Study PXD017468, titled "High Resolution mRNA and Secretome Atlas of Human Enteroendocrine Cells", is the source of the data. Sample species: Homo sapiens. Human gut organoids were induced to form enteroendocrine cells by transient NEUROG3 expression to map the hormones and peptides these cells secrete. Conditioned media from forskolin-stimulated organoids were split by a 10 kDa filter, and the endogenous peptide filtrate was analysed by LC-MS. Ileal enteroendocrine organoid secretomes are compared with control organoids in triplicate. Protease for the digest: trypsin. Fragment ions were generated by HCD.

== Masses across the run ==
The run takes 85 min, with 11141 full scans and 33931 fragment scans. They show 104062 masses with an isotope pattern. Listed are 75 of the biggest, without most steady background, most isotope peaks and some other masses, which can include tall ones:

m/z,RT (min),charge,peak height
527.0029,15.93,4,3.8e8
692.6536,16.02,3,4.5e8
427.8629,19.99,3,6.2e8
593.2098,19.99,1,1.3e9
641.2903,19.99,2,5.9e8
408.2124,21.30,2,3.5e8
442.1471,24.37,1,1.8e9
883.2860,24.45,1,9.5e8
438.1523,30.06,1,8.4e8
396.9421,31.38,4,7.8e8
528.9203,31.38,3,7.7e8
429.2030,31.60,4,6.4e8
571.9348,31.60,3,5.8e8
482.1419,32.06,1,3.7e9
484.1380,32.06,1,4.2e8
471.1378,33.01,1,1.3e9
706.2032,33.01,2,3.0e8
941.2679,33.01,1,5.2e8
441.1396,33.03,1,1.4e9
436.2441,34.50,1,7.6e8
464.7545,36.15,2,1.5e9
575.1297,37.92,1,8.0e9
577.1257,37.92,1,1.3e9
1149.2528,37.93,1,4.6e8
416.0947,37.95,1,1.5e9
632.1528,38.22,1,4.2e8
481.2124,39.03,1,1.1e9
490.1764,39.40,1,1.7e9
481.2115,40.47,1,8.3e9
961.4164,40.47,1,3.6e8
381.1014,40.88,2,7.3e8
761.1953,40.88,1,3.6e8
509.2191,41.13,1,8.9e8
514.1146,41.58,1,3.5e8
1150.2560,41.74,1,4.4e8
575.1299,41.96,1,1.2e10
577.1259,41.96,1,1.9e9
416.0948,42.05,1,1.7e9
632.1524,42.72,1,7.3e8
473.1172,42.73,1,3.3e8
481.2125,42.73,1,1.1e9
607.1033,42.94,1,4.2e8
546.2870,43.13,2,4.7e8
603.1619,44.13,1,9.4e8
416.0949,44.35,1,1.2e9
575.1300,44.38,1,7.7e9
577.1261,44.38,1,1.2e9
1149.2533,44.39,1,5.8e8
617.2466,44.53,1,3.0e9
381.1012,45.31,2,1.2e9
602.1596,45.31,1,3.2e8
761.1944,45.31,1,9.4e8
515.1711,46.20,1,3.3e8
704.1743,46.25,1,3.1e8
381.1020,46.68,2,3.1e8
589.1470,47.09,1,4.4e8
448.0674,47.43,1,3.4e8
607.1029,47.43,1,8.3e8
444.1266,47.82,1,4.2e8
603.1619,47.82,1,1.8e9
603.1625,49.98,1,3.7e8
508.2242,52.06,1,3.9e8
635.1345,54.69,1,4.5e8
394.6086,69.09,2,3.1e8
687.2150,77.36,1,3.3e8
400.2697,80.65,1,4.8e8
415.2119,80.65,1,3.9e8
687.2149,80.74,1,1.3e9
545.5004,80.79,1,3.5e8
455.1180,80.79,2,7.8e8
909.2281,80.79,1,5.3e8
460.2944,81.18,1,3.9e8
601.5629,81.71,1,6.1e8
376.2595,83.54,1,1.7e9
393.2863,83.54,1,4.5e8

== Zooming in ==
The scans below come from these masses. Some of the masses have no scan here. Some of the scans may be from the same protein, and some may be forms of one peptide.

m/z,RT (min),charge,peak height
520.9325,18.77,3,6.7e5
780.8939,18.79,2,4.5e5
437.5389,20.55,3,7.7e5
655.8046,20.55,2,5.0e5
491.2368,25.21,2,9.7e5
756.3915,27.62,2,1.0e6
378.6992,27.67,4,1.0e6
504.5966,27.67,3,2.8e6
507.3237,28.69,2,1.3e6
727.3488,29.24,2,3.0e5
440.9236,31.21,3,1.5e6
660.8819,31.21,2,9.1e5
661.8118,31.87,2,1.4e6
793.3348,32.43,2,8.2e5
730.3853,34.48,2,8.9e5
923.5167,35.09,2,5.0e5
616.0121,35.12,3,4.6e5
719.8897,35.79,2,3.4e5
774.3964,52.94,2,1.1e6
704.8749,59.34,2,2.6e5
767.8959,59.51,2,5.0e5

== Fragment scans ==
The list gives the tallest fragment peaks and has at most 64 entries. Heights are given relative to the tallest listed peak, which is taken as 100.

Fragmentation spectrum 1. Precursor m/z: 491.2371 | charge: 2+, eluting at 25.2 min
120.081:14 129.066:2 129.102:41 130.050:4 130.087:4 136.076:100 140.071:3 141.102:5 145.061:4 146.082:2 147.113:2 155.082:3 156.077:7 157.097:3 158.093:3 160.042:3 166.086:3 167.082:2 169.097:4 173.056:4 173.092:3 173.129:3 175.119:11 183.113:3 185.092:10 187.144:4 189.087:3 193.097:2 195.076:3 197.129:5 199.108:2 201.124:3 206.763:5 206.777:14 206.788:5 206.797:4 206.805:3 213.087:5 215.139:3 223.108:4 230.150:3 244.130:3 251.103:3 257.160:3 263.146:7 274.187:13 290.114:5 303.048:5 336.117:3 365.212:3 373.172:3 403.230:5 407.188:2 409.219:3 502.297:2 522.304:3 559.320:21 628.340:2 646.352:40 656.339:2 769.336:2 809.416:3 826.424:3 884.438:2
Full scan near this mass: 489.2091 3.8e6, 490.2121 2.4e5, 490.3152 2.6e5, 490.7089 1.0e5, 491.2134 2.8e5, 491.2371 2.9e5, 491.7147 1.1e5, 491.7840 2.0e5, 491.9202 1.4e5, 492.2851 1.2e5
Labelled peaks: 129.102 internal GV-CO, 136.076 Y immonium, 145.061 a2, 157.097 internal GV, 158.093 y1-NH3, 173.056 b2, 175.119 y1, 223.108 internal YS-CO, 244.130 internal SGV, 251.103 internal YS, 257.160 y2-NH3, 274.187 y2, 336.117 b3, 373.172 internal SGVE, 403.230 y3, 502.297 y4, 559.320 y5, 628.340 y6-H2O, 646.352 y6, 809.416 y7
Matches:
#1 DGYSGVEVR	99%

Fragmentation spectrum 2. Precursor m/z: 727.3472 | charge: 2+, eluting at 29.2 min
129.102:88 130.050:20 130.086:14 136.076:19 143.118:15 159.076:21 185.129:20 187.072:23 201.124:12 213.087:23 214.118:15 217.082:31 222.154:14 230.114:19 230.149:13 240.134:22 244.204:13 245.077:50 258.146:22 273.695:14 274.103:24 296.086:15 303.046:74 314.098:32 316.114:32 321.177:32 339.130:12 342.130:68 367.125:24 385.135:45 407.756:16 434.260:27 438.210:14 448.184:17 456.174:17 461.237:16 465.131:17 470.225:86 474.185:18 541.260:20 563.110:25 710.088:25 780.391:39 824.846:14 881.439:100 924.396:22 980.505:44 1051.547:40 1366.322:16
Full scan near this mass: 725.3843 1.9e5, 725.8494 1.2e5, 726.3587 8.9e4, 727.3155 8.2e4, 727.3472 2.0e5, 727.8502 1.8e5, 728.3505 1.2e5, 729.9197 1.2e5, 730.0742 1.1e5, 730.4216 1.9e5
Labelled peaks: 129.102 y1-H2O, 130.086 y1-NH3, 217.082 a2, 230.114 internal SAA, 245.077 b2, 274.103 internal DSA, 314.098 b3-H2O, 321.177 y3, 385.135 b4-H2O, 434.260 y4, 448.184 internal TSMQ, 456.174 b5-H2O, 474.185 b5, 780.391 y7, 881.439 y8, 980.505 y9, 1051.547 y10
Matches:
#1 EDSAAVTSMQISSK	99%

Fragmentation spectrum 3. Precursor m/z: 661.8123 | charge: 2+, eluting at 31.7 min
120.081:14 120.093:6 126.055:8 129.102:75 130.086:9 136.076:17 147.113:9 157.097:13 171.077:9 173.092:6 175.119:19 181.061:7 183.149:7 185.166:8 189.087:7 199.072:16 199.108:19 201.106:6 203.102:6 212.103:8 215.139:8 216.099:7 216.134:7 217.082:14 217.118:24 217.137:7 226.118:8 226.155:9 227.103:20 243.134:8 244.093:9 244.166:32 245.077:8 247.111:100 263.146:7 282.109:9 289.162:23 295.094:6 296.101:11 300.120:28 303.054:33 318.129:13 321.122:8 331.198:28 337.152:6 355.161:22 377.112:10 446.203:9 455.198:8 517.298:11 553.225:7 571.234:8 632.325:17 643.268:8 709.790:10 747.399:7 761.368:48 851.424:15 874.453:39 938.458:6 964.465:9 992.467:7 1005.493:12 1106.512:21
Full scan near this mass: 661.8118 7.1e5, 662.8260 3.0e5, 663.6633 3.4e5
Labelled peaks: 129.102 y1-H2O, 130.086 y1-NH3, 147.113 y1, 189.087 a2, 199.072 b2-H2O, 217.082 b2, 226.155 y2-H2O, 244.166 y2, 300.120 b3-H2O, 318.129 b3, 331.198 y3, 517.298 y5, 632.325 y6, 761.368 y7, 874.453 y8, 1005.493 y9
Matches:
#1 ESTMLEDSVSPK	99%

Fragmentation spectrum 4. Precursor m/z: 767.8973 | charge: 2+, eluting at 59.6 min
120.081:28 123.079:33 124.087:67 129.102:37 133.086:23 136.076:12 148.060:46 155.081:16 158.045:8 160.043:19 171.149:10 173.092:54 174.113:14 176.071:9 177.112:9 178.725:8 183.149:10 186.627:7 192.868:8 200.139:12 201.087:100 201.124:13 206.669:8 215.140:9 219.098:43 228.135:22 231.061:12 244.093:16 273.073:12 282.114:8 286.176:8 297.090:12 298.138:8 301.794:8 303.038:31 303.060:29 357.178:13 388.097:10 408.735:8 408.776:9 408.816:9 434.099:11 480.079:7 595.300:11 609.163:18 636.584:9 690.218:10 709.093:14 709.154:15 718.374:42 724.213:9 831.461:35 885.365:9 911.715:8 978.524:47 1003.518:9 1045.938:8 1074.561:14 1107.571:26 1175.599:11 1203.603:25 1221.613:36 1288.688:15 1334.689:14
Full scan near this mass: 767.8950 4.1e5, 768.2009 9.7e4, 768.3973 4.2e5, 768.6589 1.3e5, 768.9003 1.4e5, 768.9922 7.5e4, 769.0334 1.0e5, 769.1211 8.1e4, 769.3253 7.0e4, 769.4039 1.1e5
Labelled peaks: 120.081 F immonium, 148.060 y1, 173.092 a2, 200.139 internal LN-CO, 201.087 b2, 215.140 internal LT, 219.098 y2, 228.135 internal LN, 244.093 internal NE, 286.176 a3, 357.178 internal ELN, 718.374 y6, 831.461 y7, 978.524 y8, 1074.561 b9, 1107.571 y9, 1203.603 b10, 1221.613 y10, 1334.689 y11
Matches:
#1 AELNEFLTRELAE	99%

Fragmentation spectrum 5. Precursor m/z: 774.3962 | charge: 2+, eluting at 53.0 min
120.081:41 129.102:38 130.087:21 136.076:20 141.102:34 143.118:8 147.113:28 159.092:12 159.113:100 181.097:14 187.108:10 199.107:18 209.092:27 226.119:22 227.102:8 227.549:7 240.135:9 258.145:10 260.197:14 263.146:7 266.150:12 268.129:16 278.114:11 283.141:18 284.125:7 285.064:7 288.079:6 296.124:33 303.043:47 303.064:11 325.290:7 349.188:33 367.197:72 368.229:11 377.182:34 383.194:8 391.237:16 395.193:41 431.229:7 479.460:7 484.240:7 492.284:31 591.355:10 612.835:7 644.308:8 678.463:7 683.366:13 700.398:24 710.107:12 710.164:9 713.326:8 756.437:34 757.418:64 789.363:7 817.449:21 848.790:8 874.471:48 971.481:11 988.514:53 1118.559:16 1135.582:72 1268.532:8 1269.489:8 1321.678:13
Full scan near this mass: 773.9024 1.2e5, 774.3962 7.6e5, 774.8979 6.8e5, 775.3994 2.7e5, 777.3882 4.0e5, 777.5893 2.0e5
Labelled peaks: 120.081 F immonium, 129.102 y1-H2O, 130.087 y1-NH3, 147.113 y1, 199.107 a2, 209.092 b2-H2O, 227.102 b2, 260.197 y2, 284.125 internal GPE, 296.124 b3-H2O, 383.194 internal GPEV, 391.237 y3, 395.193 b4-H2O, 431.229 internal PSVF, 492.284 y4, 591.355 y5, 713.326 b7-H2O, 817.449 y7, 874.471 y8, 971.481 y9-NH3, 988.514 y9, 1118.559 y10-NH3, 1135.582 y10, 1321.678 y12
Matches:
#1 EPSVFNGPEVTMLK	99%

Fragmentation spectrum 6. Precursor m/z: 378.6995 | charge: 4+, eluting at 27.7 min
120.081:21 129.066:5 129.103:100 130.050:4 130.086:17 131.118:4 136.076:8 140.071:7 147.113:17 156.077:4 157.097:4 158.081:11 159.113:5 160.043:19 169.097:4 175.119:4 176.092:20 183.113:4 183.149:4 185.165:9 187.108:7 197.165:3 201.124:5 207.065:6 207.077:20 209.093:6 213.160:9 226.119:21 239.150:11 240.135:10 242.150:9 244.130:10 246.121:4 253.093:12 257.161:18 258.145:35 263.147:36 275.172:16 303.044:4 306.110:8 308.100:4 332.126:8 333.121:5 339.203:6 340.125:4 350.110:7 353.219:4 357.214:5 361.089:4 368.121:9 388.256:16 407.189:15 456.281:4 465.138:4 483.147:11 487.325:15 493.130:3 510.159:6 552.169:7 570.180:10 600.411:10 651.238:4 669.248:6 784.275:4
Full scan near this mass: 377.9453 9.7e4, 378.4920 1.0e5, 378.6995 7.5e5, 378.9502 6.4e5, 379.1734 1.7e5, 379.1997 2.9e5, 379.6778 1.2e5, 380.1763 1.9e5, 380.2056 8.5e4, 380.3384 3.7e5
Labelled peaks: 129.103 y1-H2O, 130.086 y1-NH3, 147.113 y1, 257.161 y2-H2O, 258.145 y2-NH3, 275.172 y2, 340.125 a3, 350.110 b3-H2O, 357.214 internal DKI, 368.121 b3, 388.256 y3, 456.281 internal VDKI, 465.138 b4-H2O, 483.147 b4, 487.325 y4, 552.169 b5-H2O, 570.180 b5, 600.411 y5, 651.238 b6-H2O, 669.248 b6, 784.275 b7
Matches:
#1 DDHDSVDKIVIQK	99%

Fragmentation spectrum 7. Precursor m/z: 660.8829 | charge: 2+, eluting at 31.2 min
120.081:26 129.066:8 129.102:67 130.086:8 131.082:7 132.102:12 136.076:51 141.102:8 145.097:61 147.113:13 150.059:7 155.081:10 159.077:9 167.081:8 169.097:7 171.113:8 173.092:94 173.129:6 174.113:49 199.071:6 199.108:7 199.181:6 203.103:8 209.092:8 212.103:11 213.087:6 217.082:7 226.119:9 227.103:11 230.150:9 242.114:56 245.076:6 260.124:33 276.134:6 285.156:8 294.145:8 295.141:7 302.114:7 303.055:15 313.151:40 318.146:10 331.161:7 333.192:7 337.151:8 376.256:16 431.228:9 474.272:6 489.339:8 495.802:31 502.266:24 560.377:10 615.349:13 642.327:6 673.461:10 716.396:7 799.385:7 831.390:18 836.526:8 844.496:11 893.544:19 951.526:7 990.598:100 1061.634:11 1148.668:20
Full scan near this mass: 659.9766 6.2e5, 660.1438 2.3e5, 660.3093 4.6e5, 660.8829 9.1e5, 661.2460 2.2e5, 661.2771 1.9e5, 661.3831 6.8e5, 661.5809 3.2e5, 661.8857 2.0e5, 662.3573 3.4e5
Labelled peaks: 129.102 y1-H2O, 130.086 y1-NH3, 131.082 internal AS-CO, 136.076 Y immonium, 141.102 internal AP-CO, 145.097 a2, 147.113 y1, 155.081 b2-H2O, 159.077 internal AS, 169.097 internal AP, 173.092 b2, 226.119 internal APG, 230.150 internal TK, 242.114 b3-H2O, 260.124 b3, 313.151 b4-H2O, 318.146 internal PGY, 331.161 b4, 376.256 y3, 431.228 internal PGYL, 489.339 y4, 495.802 y9++, 502.266 internal PGYLA, 560.377 y5, 615.349 internal PGYLAI, 673.461 y6, 836.526 y7, 893.544 y8, 990.598 y9, 1061.634 y10, 1148.668 y11
Matches:
#1 TASAPGYLAITKK	99%

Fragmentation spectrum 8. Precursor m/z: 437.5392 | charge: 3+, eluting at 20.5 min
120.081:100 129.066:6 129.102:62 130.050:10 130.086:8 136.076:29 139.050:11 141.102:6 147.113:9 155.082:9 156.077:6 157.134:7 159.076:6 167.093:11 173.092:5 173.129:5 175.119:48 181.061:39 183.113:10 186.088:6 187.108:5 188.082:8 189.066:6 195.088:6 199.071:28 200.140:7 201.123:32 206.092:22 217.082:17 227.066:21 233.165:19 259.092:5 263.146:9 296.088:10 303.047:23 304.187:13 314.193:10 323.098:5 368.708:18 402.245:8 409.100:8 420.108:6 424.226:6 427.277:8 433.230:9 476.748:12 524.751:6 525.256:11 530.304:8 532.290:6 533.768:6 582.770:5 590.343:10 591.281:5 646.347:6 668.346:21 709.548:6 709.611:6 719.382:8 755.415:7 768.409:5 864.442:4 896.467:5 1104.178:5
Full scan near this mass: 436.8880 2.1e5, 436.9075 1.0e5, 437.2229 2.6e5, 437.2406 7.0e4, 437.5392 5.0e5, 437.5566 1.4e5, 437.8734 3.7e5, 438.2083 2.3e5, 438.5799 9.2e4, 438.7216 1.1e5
Labelled peaks: 136.076 Y immonium, 175.119 y1, 217.082 a2, 227.066 b2-H2O, 304.187 y4++, 314.193 y2-NH3, 368.708 y5++, 424.226 y6-H2O++, 427.277 y3-NH3, 433.230 y6++, 476.748 y7++, 525.256 y8-NH3++, 533.768 y8++, 582.770 y9-NH3++, 590.343 y4-NH3, 591.281 y9++, 719.382 y5-NH3
Matches:
#1 EDNSEEYIRR	99%

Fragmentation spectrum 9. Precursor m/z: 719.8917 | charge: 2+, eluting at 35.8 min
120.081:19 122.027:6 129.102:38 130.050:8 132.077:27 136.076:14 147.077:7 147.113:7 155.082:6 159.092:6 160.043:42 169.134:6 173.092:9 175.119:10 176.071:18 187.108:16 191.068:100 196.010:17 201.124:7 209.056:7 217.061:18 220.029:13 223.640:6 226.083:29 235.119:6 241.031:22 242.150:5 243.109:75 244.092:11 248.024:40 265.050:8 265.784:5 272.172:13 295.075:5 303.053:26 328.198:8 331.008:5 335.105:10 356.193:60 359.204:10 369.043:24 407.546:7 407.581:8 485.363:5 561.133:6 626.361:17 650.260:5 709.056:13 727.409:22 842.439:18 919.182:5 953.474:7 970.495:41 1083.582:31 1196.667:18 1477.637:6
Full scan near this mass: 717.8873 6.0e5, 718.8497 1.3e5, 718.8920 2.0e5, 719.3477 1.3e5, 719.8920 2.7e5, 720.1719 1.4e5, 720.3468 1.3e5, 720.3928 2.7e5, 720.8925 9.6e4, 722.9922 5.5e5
Labelled peaks: 175.119 y1, 226.083 b2-NH3, 243.109 b2, 272.172 y2, 328.198 a3, 356.193 b3, 359.204 y3, 626.361 y6, 727.409 y7, 842.439 y8, 953.474 y9-NH3, 970.495 y9, 1083.582 y10, 1196.667 y11
Matches:
#1 NQLLQDTPVASPR	99%

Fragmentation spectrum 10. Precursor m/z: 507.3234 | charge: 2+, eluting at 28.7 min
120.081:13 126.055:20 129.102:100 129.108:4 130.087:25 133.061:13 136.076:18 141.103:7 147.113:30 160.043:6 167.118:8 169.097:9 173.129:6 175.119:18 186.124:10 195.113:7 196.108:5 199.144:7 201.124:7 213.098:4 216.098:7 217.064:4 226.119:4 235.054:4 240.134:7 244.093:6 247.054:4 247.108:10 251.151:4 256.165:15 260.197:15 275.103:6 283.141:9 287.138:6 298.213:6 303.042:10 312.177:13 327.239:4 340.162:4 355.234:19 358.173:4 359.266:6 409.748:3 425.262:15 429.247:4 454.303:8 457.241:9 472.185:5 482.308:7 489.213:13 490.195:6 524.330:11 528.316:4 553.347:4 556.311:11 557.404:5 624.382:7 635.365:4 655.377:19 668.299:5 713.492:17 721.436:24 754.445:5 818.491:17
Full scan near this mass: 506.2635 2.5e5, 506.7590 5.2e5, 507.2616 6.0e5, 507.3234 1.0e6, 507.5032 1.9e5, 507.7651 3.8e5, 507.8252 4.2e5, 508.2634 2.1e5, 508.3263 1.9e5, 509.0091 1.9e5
Labelled peaks: 129.102 y1-H2O, 130.087 y1-NH3, 147.113 y1, 256.165 internal GVV, 260.197 y2, 283.141 b3-H2O, 298.213 internal VVV, 340.162 b4-H2O, 355.234 internal GVVV, 358.173 b4, 359.266 y3, 425.262 b9-H2O++, 429.247 a5, 457.241 b5, 528.316 a6, 556.311 b6, 557.404 y5, 655.377 b7, 713.492 y7, 754.445 b8
Matches:
#1 DGKGVVVVIK	99%

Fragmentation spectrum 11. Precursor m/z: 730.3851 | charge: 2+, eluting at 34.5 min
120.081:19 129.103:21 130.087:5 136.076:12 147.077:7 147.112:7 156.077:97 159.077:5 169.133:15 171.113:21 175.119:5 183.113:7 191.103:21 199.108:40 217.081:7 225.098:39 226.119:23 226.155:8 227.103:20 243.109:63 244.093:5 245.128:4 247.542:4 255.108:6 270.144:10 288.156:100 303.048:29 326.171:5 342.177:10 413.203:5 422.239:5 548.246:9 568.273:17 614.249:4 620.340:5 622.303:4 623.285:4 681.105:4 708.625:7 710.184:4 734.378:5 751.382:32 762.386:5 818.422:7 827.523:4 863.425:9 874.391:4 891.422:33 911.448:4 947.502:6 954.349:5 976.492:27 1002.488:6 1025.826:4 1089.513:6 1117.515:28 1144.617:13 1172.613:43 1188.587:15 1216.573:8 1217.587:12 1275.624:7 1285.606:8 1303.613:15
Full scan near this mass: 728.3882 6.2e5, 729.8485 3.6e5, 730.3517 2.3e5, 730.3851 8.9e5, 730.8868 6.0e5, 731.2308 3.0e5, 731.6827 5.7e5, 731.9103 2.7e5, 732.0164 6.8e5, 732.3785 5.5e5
Labelled peaks: 191.103 y2, 226.155 b2, 270.144 y3-H2O, 288.156 y3, 422.239 internal PQPV, 620.340 b6, 622.303 internal PPAMPQ, 623.285 internal PEPPAM, 751.382 b7, 976.492 b9, 1144.617 a11, 1172.613 b11, 1217.587 y12-NH3
Matches:
#1 KPEPPAMPQPVPTA	99%

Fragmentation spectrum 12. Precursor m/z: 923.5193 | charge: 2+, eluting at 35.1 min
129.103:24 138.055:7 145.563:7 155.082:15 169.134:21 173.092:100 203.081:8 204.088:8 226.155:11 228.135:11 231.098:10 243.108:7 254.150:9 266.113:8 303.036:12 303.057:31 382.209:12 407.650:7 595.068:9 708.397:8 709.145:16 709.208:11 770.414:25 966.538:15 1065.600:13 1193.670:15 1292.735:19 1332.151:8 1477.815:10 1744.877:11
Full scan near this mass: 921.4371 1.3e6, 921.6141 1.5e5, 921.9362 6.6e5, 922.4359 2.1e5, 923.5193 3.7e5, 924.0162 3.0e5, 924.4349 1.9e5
Labelled peaks: 155.082 y2-H2O, 173.092 y2, 228.135 internal VQ, 243.108 internal QGG, 254.150 y3-H2O, 382.209 internal VQGP, 770.414 b9, 966.538 b11, 1065.600 b12, 1193.670 b14, 1292.735 b15, 1477.815 b17
Matches:
#1 KAVQGGGATPVVGAVQGPVPG	90%

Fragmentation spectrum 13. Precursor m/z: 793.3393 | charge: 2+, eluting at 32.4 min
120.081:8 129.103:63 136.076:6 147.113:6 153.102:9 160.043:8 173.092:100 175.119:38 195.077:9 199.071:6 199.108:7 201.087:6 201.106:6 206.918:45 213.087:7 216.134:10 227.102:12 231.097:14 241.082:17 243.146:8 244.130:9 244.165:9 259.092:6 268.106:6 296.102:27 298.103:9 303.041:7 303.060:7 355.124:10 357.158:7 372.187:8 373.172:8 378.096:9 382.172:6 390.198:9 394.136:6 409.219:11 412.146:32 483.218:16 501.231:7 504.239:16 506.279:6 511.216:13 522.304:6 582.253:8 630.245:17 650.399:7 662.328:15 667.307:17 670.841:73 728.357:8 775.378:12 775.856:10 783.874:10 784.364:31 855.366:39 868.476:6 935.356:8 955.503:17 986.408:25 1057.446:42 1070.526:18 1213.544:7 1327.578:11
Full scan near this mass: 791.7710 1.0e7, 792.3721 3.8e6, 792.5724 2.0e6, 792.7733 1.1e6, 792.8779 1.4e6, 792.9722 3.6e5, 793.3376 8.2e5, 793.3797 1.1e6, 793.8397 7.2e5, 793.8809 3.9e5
Labelled peaks: 129.103 y1-H2O, 136.076 Y immonium, 147.113 y1, 231.097 a2, 241.082 b2-H2O, 244.130 y2-H2O, 259.092 b2, 298.103 b3-H2O, 355.124 b4-H2O, 372.187 y3-H2O, 373.172 y3-NH3, 390.198 y3, 412.146 b5-H2O, 504.239 y4, 511.216 b6-H2O, 582.253 b7-H2O, 667.307 y5, 855.366 y7, 986.408 y8, 1057.446 y9, 1213.544 y11, 1327.578 y13
Matches:
#1 EEGGGVAMGMYNQDK	99%

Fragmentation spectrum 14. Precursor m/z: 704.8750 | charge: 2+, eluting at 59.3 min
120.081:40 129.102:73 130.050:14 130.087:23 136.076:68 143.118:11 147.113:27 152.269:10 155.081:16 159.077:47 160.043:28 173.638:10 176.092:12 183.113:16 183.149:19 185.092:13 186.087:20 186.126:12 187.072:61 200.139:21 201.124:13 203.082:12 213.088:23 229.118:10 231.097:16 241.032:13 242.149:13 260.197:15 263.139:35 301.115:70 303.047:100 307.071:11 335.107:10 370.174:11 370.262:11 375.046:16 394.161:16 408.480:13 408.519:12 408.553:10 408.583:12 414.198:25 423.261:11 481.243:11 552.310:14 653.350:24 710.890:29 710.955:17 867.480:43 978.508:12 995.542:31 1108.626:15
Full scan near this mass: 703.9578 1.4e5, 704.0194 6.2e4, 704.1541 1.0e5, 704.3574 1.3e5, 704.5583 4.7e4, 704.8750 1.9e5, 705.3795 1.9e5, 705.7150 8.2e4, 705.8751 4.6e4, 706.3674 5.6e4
Labelled peaks: 129.102 y1-H2O, 130.087 y1-NH3, 136.076 Y immonium, 147.113 y1, 159.077 a2, 186.087 internal AN, 187.072 b2, 213.088 internal TE-H2O, 231.097 internal TE, 242.149 internal LQ, 260.197 y2, 301.115 b3, 394.161 internal TEY, 414.198 b4, 423.261 y3, 653.350 y5, 867.480 y7, 978.508 y8-NH3, 995.542 y8, 1108.626 y9
Matches:
#1 DANLQTLTEYLK	99%

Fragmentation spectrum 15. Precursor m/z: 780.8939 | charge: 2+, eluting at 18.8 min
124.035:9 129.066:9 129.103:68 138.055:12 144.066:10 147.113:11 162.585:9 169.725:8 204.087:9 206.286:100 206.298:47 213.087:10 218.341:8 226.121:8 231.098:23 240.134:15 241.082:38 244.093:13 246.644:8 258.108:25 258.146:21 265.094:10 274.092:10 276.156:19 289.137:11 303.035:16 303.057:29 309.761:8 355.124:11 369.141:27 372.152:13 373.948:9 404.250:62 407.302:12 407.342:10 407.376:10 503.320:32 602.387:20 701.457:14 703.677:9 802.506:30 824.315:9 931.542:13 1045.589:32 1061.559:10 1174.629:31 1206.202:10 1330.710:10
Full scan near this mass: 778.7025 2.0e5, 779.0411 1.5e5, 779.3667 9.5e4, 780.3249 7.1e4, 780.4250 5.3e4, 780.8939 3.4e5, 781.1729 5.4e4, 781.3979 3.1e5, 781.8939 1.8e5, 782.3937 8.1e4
Labelled peaks: 129.103 y1-H2O, 147.113 y1, 231.098 a2, 241.082 b2-H2O, 258.146 y2-H2O, 276.156 y2, 369.141 b3-H2O, 372.152 internal QEN, 404.250 y3, 503.320 y4, 602.387 y5, 701.457 y6, 802.506 y7, 931.542 y8, 1045.589 y9, 1174.629 y10
Matches:
#1 EEQENETVVVKEK	99%

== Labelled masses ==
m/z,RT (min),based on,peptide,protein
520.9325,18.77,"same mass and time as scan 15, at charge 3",EEQENETVVVKEK,TLN1
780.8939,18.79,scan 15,EEQENETVVVKEK,TLN1
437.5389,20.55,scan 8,EDNSEEYIRR,CSE1L
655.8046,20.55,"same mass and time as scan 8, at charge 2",EDNSEEYIRR,CSE1L
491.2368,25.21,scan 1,DGYSGVEVR,RPS3
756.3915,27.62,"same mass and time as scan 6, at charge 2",DDHDSVDKIVIQK,HNRNPA1 (or a close relative)
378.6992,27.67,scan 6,DDHDSVDKIVIQK,HNRNPA1 (or a close relative)
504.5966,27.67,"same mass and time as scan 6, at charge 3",DDHDSVDKIVIQK,HNRNPA1 (or a close relative)
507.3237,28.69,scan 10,DGKGVVVVIK,RPL28
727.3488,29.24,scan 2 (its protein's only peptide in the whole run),EDSAAVTSMQISSK,SEMA3B (rests on one peptide)
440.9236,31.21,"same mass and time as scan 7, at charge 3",TASAPGYLAITKK,CPE
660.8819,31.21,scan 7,TASAPGYLAITKK,CPE
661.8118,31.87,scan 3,ESTMLEDSVSPK,TLN1
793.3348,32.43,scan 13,EEGGGVAMGMYNQDK,IDH1
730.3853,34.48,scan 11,KPEPPAMPQPVPTA,RPS3
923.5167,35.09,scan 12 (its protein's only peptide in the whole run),KAVQGGGATPVVGAVQGPVPG,SNRPA (rests on one peptide)
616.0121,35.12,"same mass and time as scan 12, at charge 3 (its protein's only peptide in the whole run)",KAVQGGGATPVVGAVQGPVPG,SNRPA (rests on one peptide)
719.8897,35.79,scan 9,NQLLQDTPVASPR,LAMA3
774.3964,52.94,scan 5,EPSVFNGPEVTMLK,GANAB
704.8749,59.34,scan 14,DANLQTLTEYLK,CSE1L
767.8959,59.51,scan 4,AELNEFLTRELAE,RPS3

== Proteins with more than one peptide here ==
- Scans 1, 4 and 11: 3 peptides of Small ribosomal subunit protein uS3 (RPS3, P23396). These scans cover residues 19-40 and 230-243 of its 243 residues.
- Scans 3 and 15: 2 peptides of Talin-1 (TLN1, Q9Y490). These scans cover residues 416-427 and 2481-2493 of its 2541 residues.
- Scans 8 and 14: 2 peptides of Exportin-2 (CSE1L, P55060). These scans cover residues 5-16 and 363-372 of its 971 residues.